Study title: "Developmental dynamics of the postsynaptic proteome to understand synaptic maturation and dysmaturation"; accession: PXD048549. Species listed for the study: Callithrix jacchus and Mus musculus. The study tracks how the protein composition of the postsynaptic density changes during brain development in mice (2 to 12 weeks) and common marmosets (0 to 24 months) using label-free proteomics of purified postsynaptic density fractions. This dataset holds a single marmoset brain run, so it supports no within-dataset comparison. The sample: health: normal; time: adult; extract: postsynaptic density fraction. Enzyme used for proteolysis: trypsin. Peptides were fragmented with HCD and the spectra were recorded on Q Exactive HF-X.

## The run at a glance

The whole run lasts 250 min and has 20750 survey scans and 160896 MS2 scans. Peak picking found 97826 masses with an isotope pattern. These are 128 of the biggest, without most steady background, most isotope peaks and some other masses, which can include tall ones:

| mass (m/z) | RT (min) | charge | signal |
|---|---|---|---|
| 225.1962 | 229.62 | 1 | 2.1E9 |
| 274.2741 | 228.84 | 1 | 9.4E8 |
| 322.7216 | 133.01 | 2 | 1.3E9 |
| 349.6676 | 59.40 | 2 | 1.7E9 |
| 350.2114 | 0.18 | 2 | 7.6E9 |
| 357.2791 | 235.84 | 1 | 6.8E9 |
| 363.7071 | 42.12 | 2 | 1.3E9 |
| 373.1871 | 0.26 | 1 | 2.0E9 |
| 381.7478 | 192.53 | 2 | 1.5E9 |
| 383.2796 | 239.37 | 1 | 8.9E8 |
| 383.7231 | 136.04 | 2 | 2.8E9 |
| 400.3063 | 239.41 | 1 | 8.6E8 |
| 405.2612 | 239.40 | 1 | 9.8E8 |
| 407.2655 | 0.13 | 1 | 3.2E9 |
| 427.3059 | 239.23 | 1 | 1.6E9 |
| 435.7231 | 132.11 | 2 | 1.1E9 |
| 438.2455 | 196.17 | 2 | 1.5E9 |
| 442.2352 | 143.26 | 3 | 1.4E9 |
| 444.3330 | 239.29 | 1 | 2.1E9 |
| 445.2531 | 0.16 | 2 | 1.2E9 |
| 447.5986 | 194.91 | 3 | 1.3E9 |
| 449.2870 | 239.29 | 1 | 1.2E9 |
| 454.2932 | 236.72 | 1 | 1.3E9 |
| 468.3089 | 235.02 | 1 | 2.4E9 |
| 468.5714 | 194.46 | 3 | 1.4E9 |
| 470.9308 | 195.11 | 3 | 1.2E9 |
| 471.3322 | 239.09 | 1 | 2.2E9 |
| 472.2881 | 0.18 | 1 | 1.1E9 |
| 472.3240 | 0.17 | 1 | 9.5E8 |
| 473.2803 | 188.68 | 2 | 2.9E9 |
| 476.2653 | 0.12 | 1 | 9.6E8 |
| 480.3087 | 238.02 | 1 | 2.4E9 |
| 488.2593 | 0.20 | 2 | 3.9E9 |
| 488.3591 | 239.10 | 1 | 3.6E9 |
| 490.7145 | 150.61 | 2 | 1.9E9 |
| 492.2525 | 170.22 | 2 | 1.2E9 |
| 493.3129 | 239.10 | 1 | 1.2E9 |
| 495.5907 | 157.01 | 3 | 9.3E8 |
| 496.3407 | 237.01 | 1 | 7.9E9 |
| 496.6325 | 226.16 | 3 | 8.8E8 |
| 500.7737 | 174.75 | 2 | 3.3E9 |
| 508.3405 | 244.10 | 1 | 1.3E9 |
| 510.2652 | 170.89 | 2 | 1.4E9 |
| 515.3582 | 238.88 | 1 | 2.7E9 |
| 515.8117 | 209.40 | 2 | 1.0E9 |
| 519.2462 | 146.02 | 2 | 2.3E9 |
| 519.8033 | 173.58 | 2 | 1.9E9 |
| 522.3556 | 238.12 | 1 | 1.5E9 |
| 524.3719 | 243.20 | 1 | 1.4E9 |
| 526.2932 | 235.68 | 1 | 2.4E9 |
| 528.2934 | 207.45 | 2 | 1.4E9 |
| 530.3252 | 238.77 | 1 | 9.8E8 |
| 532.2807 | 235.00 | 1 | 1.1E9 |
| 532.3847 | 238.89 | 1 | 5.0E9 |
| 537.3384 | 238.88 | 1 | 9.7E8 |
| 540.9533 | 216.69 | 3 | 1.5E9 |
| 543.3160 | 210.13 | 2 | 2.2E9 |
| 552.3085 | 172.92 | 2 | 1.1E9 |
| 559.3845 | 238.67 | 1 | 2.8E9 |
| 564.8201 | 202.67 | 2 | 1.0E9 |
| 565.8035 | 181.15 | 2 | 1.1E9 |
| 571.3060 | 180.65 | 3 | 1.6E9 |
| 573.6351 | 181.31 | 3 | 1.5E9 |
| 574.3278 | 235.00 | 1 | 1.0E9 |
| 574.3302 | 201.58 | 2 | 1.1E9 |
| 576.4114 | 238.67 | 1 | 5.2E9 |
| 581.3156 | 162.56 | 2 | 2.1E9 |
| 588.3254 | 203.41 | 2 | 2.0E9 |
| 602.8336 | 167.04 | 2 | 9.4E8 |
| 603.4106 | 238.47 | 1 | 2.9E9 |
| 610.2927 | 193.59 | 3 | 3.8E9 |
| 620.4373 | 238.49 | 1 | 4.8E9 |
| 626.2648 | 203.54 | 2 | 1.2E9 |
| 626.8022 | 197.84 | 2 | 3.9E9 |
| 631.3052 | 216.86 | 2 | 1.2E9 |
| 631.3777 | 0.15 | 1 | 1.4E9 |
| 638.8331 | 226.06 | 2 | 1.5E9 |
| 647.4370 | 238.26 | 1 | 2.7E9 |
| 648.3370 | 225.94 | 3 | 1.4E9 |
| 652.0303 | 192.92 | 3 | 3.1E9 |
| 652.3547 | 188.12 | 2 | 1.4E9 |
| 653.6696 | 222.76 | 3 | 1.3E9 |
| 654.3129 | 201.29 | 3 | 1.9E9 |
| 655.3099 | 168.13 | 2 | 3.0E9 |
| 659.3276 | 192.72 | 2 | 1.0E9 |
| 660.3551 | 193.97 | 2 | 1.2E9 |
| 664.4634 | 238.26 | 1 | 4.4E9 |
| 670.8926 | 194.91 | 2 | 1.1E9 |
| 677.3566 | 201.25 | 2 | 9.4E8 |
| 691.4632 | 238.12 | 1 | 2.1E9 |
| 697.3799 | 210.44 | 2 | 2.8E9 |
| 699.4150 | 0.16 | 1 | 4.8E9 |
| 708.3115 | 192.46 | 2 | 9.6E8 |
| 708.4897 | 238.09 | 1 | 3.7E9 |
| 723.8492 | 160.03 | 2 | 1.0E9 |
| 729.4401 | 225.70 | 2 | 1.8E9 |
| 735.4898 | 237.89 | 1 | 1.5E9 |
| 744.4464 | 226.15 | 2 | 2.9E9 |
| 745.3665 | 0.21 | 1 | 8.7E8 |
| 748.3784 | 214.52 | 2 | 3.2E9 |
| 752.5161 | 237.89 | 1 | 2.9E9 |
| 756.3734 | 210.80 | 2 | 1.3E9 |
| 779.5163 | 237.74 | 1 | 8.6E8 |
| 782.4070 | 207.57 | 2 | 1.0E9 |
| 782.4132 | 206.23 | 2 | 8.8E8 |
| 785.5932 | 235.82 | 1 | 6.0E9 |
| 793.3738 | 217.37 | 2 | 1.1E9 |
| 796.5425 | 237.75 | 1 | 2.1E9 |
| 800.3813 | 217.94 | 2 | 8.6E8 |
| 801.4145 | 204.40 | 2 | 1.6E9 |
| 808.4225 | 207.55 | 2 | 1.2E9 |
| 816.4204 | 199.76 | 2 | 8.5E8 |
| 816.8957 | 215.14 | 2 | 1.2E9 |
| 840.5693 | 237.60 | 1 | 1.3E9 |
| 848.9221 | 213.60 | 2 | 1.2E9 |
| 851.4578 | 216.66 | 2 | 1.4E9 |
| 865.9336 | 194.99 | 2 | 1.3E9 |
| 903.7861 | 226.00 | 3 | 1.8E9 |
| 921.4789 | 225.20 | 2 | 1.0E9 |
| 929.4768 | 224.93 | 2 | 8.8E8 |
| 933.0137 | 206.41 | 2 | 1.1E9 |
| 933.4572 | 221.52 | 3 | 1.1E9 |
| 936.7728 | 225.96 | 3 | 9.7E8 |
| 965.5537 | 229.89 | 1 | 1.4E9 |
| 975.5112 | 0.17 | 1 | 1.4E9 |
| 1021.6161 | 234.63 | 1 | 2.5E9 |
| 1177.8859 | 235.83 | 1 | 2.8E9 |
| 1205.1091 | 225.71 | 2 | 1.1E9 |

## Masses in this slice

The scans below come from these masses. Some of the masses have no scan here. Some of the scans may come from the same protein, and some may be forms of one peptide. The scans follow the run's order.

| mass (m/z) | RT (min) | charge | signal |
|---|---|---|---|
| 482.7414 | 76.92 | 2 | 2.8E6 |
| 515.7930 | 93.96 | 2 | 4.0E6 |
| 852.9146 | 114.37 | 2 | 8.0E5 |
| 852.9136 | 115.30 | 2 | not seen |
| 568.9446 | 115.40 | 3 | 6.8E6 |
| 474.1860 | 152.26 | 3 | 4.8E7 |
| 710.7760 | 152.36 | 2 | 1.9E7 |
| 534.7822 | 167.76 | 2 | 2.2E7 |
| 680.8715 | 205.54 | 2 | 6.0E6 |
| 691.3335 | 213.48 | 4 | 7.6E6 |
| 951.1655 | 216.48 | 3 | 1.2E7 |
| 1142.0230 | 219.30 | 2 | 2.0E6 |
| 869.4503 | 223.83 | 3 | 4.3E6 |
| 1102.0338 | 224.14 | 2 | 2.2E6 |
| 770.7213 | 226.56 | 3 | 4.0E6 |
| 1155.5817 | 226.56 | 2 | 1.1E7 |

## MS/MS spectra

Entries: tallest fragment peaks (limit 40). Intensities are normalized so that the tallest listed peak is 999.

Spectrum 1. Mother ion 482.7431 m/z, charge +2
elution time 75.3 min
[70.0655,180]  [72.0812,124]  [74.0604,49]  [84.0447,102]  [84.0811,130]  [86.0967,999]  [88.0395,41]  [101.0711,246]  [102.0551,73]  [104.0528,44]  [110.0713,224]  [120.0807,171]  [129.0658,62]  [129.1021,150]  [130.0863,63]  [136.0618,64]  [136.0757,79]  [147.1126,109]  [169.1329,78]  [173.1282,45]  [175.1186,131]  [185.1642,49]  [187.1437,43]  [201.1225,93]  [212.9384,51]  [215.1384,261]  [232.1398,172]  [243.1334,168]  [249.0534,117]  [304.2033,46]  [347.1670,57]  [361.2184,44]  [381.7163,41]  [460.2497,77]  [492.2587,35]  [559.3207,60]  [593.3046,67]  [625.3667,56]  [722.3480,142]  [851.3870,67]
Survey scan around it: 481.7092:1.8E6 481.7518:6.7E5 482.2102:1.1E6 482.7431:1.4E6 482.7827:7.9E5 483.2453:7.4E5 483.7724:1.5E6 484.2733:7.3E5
ID: IEETMSVR - very strong
Fragment ions: 175.12 (y1+); 361.22 (y3+); 492.26 (y4+); 593.30 (y5+); 722.35 (y6+); 851.39 (y7+); 243.13 (b2+); 215.14 (a2+); 72.08 (imm(V)); 74.06 (imm(T)); 84.04 (imm(E-H2O)); 86.10 (imm(L/I)); 102.06 (imm(E)); 104.05 (imm(M))

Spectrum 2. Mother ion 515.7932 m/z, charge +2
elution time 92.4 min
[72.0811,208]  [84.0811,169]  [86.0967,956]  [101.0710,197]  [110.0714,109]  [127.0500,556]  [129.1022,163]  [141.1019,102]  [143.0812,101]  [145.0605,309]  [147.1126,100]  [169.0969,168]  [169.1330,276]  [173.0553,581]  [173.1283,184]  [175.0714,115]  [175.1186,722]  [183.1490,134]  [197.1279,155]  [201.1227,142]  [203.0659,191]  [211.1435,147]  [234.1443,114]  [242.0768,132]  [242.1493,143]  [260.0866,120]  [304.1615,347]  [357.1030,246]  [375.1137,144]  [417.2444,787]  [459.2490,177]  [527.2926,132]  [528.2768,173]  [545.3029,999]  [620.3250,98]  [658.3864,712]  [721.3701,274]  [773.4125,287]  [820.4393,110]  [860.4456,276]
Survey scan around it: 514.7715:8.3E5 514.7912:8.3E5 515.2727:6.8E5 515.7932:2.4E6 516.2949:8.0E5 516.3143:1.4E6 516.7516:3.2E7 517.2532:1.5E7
ID: LPVTGVTESK - very strong
Fragment ions: 147.11 (y1+); 234.14 (y2+); 620.33 (y6+); 721.37 (y7+); 820.44 (y8+); 459.25 (y9++); 211.14 (b2+); 129.10 (y1-H2O+); 183.15 (a2+); 72.08 (imm(V)); 84.08 (imm(K-NH3)); 86.10 (imm(L/I))

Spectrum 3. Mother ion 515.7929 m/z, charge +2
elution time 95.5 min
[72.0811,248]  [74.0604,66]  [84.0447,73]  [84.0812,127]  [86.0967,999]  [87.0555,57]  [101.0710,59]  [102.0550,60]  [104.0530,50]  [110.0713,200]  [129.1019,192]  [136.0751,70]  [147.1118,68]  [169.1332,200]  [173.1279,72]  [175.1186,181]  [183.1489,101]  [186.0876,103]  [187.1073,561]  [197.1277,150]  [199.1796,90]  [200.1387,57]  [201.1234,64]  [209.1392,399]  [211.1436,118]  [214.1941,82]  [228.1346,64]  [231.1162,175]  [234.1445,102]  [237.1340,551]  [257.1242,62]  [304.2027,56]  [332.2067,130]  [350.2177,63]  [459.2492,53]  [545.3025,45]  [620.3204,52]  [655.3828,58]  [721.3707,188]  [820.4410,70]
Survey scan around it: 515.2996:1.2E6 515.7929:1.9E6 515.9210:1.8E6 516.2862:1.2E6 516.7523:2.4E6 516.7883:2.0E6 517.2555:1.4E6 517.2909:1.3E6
Same precursor as scan 2, but 3 min later. Shared peaks include that scan's b2+, y1+, y2+, y6+, y7+, y8+ and y9++.
ID: LPVTGVTESK - very strong
Fragment ions: 147.11 (y1+); 234.14 (y2+); 620.32 (y6+); 721.37 (y7+); 820.44 (y8+); 459.25 (y9++); 211.14 (b2+); 129.10 (y1-H2O+); 183.15 (a2+); 72.08 (imm(V)); 74.06 (imm(T)); 84.04 (imm(E-H2O)); 84.08 (imm(K-NH3)); 86.10 (imm(L/I)); 102.06 (imm(E))

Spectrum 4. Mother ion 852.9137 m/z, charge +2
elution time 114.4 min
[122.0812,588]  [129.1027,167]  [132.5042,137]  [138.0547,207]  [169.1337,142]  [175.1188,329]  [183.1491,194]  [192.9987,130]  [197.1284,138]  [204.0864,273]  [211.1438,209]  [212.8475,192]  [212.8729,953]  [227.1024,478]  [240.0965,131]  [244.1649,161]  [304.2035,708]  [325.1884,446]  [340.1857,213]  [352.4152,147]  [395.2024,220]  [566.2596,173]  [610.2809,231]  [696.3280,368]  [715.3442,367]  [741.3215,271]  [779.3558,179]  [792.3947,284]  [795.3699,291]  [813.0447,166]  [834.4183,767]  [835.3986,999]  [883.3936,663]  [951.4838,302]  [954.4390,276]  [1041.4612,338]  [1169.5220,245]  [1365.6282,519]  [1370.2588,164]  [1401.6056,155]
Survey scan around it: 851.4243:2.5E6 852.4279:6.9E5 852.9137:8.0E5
ID: IPEPVQSAPEEESHR - very strong
Fragment ions: 175.12 (y1+); 883.39 (y7+); 954.44 (y8+); 1041.46 (y9+); 1169.52 (y10+); 1365.63 (y12+); 211.14 (b2+); 340.19 (b3+); 183.15 (a2+); 325.19 (int(PVQ))

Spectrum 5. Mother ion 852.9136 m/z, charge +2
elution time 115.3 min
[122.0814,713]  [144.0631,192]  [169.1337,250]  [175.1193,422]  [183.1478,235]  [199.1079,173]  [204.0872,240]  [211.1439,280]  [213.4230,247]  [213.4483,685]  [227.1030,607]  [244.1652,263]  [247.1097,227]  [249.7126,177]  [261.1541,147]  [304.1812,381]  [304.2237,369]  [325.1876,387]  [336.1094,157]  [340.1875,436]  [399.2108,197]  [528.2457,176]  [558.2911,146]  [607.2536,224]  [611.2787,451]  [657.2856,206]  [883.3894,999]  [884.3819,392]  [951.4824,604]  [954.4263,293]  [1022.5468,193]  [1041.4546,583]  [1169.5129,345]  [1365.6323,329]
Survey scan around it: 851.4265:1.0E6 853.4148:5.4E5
Same precursor as scan 4. Recurring here: scan 4's b2+, b3+, y1+, y7+, y8+, y9+, y10+ and y12+.
ID: IPEPVQSAPEEESHR - very strong
Fragment ions: 175.12 (y1+); 399.21 (y3+); 528.25 (y4+); 657.29 (y5+); 883.39 (y7+); 954.43 (y8+); 1041.45 (y9+); 1169.51 (y10+); 1365.63 (y12+); 211.14 (b2+); 340.19 (b3+); 183.15 (a2+); 325.19 (int(PVQ))

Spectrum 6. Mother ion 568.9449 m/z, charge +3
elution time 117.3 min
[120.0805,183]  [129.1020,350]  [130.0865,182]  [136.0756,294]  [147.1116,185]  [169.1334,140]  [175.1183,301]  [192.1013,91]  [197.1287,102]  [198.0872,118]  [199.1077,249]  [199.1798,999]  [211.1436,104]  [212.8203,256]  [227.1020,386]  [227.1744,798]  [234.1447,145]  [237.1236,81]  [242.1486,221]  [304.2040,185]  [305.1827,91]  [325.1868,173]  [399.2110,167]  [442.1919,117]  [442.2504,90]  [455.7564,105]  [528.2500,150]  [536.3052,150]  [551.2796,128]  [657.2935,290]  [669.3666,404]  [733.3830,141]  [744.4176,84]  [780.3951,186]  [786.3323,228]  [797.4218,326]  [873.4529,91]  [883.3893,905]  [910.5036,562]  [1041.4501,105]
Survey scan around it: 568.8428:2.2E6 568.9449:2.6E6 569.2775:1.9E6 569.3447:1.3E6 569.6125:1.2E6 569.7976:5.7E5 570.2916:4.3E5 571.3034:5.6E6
The same neutral mass as scan 4, at another charge, but 3 min later. Recurring here: that scan's b2+, y1+, y7+ and y9+.
ID: IPEPVQSAPEEESHR - very strong
Fragment ions: 175.12 (y1+); 399.21 (y3+); 528.25 (y4+); 657.29 (y5+); 786.33 (y6+); 883.39 (y7+); 442.19 (y7++); 1041.45 (y9+); 211.14 (b2+); 536.31 (b5+); 733.38 (b7-H2O+); 325.19 (int(PVQ)); 551.28 (int(PEPVQ))

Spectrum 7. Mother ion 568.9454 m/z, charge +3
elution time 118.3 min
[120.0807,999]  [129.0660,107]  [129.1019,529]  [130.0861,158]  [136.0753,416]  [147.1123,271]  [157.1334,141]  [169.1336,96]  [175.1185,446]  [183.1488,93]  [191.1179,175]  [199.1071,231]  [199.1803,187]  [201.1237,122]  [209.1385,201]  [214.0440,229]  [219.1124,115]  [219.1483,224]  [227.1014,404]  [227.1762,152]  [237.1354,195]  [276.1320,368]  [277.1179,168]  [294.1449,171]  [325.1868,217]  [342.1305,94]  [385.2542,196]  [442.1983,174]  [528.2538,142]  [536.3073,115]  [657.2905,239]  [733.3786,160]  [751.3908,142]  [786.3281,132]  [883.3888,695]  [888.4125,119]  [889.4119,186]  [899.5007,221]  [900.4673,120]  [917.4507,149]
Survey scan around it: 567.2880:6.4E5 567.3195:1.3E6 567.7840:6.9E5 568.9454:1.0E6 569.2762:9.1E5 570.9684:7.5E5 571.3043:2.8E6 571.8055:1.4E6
The same precursor as scan 6. The peaks in common include that scan's b5+, y1+, y4+, y5+, y6+, y7+ and y7++.
ID: IPEPVQSAPEEESHR - very strong
Fragment ions: 175.12 (y1+); 528.25 (y4+); 657.29 (y5+); 786.33 (y6+); 883.39 (y7+); 442.20 (y7++); 536.31 (b5+); 751.39 (b7+); 733.38 (b7-H2O+); 183.15 (a2+); 325.19 (int(PVQ))

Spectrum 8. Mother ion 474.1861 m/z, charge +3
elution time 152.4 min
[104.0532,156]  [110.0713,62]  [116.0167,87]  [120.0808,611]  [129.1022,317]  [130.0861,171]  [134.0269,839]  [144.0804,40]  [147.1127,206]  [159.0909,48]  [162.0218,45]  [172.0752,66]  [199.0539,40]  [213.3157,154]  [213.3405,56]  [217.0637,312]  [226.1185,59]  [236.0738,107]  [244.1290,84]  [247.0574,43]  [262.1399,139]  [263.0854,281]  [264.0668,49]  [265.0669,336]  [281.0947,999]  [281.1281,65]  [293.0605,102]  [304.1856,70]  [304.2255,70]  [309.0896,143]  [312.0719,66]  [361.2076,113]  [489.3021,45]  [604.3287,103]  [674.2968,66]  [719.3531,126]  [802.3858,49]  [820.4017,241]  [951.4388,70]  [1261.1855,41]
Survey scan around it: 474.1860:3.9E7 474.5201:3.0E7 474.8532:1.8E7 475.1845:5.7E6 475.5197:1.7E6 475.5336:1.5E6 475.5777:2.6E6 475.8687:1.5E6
ID: C(+58.01)FC(+58.01)MTDDKVDK - very strong
Fragment ions: 147.11 (y1+); 262.14 (y2+); 361.21 (y3+); 489.30 (y4+); 604.33 (y5+); 719.35 (y6+); 820.40 (y7+); 951.44 (y8+); 309.09 (b2+); 129.10 (y1-H2O+); 130.09 (y1-NH3+); 244.13 (y2-H2O+); 802.39 (y7-H2O+); 134.03 (a1+); 281.09 (a2+); 265.07 (int(C(+58.01)M-CO)); 293.06 (int(C(+58.01)M)); 104.05 (imm(M)); 120.08 (imm(F))

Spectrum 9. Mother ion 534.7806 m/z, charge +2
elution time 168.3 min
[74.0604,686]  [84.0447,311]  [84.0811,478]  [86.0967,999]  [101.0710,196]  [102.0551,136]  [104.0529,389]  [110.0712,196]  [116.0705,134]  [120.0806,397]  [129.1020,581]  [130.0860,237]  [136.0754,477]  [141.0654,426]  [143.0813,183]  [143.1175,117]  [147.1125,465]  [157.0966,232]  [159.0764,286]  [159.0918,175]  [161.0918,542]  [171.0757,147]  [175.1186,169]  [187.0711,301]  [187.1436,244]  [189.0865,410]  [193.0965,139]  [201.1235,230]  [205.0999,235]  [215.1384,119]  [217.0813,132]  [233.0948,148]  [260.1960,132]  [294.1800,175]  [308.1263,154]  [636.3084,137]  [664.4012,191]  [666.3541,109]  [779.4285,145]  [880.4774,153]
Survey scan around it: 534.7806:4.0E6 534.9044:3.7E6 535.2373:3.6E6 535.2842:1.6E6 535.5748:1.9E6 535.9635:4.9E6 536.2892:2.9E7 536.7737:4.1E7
ID: TSTDFSAVIK - very strong
Fragment ions: 147.11 (y1+); 260.20 (y2+); 664.40 (y6+); 779.43 (y7+); 880.48 (y8+); 189.09 (b2+); 129.10 (y1-H2O+); 130.09 (y1-NH3+); 171.08 (b2-H2O+); 74.06 (a1+); 161.09 (a2+); 141.07 (int(SA-H2O)); 159.08 (int(SA)); 217.08 (int(TD)); 84.08 (imm(K-NH3)); 86.10 (imm(L/I)); 120.08 (imm(F))

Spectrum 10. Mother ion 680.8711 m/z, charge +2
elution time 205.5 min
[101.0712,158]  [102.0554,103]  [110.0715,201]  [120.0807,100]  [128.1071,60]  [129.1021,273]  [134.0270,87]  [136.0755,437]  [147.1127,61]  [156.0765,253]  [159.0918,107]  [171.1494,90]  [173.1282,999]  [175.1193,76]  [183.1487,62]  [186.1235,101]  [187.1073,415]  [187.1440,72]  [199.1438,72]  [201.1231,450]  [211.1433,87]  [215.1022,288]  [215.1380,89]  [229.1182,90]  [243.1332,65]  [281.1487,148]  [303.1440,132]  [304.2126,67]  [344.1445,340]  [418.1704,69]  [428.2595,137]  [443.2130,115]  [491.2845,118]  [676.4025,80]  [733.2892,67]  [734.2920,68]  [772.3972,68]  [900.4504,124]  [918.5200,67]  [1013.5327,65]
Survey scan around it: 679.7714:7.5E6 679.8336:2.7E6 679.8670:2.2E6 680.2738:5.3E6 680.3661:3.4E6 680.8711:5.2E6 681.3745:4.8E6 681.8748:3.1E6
ID: DVEVLEGKPIYV - very strong
Fragment ions: 281.15 (y2+); 491.28 (y4+); 676.40 (y6+); 918.52 (y8+); 215.10 (b2+); 344.14 (b3+); 443.21 (b4+); 187.11 (a2+); 102.06 (imm(E)); 136.08 (imm(Y))

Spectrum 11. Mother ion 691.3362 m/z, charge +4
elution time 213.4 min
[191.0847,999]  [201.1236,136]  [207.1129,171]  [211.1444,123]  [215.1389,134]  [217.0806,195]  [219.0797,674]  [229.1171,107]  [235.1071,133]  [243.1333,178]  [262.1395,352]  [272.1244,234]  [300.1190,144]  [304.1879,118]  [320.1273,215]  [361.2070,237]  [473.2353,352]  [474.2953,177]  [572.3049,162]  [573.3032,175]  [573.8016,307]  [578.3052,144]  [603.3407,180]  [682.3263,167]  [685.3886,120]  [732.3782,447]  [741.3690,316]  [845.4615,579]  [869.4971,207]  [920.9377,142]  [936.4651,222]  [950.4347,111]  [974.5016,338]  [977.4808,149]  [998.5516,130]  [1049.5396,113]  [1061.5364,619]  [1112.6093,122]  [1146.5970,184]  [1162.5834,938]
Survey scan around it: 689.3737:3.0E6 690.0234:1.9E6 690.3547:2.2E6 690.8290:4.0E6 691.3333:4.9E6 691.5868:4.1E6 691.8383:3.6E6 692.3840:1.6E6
ID: TSTDFSAVIKQELEDNDKYQQFR - weak
Fragment ions: 578.31 (y4+); 741.37 (y5+); 920.94 (y14++); 977.48 (y15++); 272.12 (b3-H2O+); 262.14 (a3+)
Likely also present: SMTSELEELVDK (2+), giving 219.08 (b2+); 320.13 (b3+); 361.21 (y3+); 474.30 (y4+); 732.38 (y6+); 845.46 (y7+); 974.50 (y8+); 1061.54 (y9+); 1162.58 (y10+)

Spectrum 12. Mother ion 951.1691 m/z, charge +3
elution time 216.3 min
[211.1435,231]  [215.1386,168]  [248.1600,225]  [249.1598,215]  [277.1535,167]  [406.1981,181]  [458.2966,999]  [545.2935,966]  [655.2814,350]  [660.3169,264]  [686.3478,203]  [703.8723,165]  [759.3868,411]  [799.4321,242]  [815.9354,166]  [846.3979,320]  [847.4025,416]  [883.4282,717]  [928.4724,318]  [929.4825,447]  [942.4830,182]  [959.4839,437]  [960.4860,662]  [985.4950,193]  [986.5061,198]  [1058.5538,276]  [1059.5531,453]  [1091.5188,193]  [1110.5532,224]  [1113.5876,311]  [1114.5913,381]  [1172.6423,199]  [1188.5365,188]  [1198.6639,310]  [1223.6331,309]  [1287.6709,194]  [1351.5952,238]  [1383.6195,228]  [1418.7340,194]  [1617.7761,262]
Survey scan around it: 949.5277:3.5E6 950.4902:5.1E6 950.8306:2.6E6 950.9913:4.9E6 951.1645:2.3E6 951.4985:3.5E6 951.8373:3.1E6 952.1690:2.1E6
ID: SRDVEVLEGKPIYVDC(+58.01)FGNLVPLTK selected as M+2 - strong
Fragment ions: 248.16 (y2+); 458.30 (y4+); 686.35 (b6+); 799.43 (b7+); 928.47 (b8+); 985.50 (b9+); 1113.59 (b10+); 929.48 (b8+ M+1); 986.51 (b9+ M+1); 1114.59 (b10+ M+1)

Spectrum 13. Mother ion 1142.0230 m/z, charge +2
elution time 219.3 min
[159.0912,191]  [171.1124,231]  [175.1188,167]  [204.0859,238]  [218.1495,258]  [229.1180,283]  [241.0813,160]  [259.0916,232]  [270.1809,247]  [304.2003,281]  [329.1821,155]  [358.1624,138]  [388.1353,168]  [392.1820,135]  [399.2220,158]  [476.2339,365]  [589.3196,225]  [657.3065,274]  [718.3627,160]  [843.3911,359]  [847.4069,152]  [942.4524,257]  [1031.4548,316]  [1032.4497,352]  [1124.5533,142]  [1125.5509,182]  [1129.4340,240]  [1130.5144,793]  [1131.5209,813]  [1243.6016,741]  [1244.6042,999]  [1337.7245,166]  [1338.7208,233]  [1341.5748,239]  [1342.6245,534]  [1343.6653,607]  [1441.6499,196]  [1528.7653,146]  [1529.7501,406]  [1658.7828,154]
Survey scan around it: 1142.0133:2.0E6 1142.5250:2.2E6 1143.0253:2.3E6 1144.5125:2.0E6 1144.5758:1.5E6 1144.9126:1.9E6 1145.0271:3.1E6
ID: GLVEEEWVIVS(+79.97)DEEIEEAK - very strong
Fragment ions: 218.15 (y2+); 476.23 (y4+); 589.32 (y5+); 718.36 (y6+); 847.41 (y7+); 1129.43 (y9+); 1341.57 (y11+); 171.11 (b2+); 270.18 (b3+); 399.22 (b4+); 657.31 (b6+); 843.39 (b7+); 942.45 (b8+); 329.18 (y3-H2O+); 1031.45 (y9-H3PO4+); 1130.51 (y10-H3PO4+); 1243.60 (y11-H3PO4+); 1528.77 (y13-H3PO4+); 229.12 (int(VE)); 241.08 (int(EE-H2O)); 259.09 (int(EE)); 358.16 (int(VEE)); 388.14 (int(EEE)); 159.09 (imm(W)); 1032.45 (y9-H3PO4+ M+1); 1131.52 (y10-H3PO4+ M+1); 1244.60 (y11-H3PO4+ M+1)

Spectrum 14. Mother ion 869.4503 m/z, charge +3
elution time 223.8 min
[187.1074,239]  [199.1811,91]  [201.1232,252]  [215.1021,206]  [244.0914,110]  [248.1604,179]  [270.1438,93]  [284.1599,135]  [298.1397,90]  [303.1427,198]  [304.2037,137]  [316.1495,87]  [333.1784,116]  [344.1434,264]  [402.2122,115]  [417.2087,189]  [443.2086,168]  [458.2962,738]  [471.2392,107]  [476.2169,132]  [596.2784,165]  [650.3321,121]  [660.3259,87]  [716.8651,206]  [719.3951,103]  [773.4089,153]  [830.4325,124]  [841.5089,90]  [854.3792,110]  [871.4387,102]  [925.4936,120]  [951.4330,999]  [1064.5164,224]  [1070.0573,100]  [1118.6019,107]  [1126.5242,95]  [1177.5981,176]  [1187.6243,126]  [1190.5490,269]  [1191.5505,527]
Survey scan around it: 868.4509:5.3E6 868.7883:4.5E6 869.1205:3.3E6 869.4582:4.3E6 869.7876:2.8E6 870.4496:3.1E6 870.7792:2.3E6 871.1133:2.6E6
Against scan 10, the neutral mass is about 1245.60 Da heavier. The peaks in common include scan 10's b2+, b3+ and b4+.
ID: DVEVLEGKPIYVDC(+58.01)FGNLVPLTK - strong
Fragment ions: 248.16 (y2+); 458.30 (y4+); 841.51 (y8+); 215.10 (b2+); 344.14 (b3+); 443.21 (b4+); 1187.62 (y21-H2O++); 187.11 (a2+); 316.15 (a3+)

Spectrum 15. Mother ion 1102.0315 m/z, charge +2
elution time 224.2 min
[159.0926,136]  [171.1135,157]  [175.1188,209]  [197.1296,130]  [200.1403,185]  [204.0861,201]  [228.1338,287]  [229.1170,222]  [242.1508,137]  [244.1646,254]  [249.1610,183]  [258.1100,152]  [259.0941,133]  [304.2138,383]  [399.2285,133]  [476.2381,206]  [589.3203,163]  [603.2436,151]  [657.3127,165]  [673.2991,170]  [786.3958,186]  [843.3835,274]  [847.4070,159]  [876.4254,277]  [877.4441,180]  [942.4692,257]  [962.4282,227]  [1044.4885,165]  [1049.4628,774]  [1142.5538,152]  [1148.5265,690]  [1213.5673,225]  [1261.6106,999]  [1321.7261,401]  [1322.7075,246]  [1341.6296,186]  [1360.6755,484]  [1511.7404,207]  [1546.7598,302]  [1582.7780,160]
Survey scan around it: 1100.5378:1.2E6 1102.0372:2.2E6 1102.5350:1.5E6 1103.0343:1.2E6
Relative to scan 13, this peptide measures about 79.98 Da lighter. Recurring here: scan 13's b2+, b4+, b6+, b7+, b8+, y4+, y5+ and y7+. Moved by the same mass: that scan's y9+ to 1049.46, y11+ to 1261.61.
ID: GLVEEEWVIVSDEEIEEAK - very strong
Fragment ions: 476.24 (y4+); 589.32 (y5+); 847.41 (y7+); 962.43 (y8+); 1049.46 (y9+); 1148.53 (y10+); 1261.61 (y11+); 1360.68 (y12+); 1546.76 (y13+); 171.11 (b2+); 399.23 (b4+); 657.31 (b6+); 843.38 (b7+); 942.47 (b8+); 200.14 (y2-H2O+); 229.12 (int(VE)); 259.09 (int(EE)); 159.09 (imm(W))

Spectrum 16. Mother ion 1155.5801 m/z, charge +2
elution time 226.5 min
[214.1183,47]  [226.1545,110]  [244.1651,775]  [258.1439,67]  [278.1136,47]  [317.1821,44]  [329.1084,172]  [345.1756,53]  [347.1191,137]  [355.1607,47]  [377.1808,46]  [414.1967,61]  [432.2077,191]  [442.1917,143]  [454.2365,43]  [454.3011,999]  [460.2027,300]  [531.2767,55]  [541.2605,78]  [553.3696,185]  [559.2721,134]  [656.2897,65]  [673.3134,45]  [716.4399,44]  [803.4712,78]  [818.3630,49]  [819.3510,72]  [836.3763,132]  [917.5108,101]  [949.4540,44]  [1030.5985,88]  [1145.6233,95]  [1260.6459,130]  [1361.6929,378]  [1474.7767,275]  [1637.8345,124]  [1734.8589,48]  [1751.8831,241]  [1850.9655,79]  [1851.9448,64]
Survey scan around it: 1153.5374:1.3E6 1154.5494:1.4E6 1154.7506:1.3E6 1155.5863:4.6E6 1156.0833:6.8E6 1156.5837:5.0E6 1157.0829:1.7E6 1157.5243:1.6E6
ID: DSSGLVNYLTDDLNSYVPLPK - very strong
Fragment ions: 244.17 (y2+); 454.30 (y4+); 553.37 (y5+); 716.44 (y6+); 803.47 (y7+); 917.51 (y8+); 1030.60 (y9+); 1145.62 (y10+); 1260.65 (y11+); 1361.69 (y12+); 1474.78 (y13+); 1637.83 (y14+); 1751.88 (y15+); 1850.97 (y16+); 347.12 (b4+); 460.20 (b5+); 559.27 (b6+); 673.31 (b7+); 836.38 (b8+); 949.45 (b9+); 226.15 (y2-H2O+); 1734.86 (y15-NH3+); 329.11 (b4-H2O+); 442.19 (b5-H2O+); 541.26 (b6-H2O+); 656.29 (b7-NH3+); 818.36 (b8-H2O+); 819.35 (b8-NH3+); 432.21 (a5+); 531.28 (a6+); 214.12 (int(VN)); 258.14 (int(SGL)); 278.11 (int(NY)); 345.18 (int(SSGL)); 377.18 (int(VNY))

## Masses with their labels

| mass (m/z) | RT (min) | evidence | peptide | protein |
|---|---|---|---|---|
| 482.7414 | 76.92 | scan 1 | IEETMSVR | ANK2 |
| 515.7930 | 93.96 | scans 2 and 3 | LPVTGVTESK | ANK2 |
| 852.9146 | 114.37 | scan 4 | IPEPVQSAPEEESHR | ANK2 |
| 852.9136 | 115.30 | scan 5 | IPEPVQSAPEEESHR | ANK2 |
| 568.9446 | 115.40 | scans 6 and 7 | IPEPVQSAPEEESHR | ANK2 |
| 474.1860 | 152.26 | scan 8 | C(+58.01)FC(+58.01)MTDDKVDK | ANK2 |
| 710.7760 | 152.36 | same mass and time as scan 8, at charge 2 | C(+58.01)FC(+58.01)MTDDKVDK | ANK2 |
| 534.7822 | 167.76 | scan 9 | TSTDFSAVIK | ANK2 |
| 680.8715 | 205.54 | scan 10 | DVEVLEGKPIYV | ANK2 |
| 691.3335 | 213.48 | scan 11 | TSTDFSAVIKQELEDNDKYQQFR (uncertain) | ANK2, if the peptide is right |
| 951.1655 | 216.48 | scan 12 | SRDVEVLEGKPIYVDC(+58.01)FGNLVPLTK selected as M+2 | ANK2 |
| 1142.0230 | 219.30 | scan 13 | GLVEEEWVIVS(+79.97)DEEIEEAK | ANK2 |
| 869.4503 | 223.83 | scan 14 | DVEVLEGKPIYVDC(+58.01)FGNLVPLTK | ANK2 |
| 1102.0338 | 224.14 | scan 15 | GLVEEEWVIVSDEEIEEAK | ANK2 |
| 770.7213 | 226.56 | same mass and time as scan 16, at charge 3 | DSSGLVNYLTDDLNSYVPLPK | ANK2 |
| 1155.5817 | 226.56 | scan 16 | DSSGLVNYLTDDLNSYVPLPK | ANK2 |

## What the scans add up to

- Scans 1, 2, 3, 4, 5, 6, 7, 8, 9, 10, 12, 13, 14, 15 and 16: 10 peptides of Ankyrin 2 (ANK2, A0A2R8MG44). These scans cover residues 1259-1269, 1283-1307, 1499-1517, 1545-1565, 1896-1903, 1968-1977, 2004-2018 and 2044-2053 of its 3962 residues. Scan 11 may belong here too.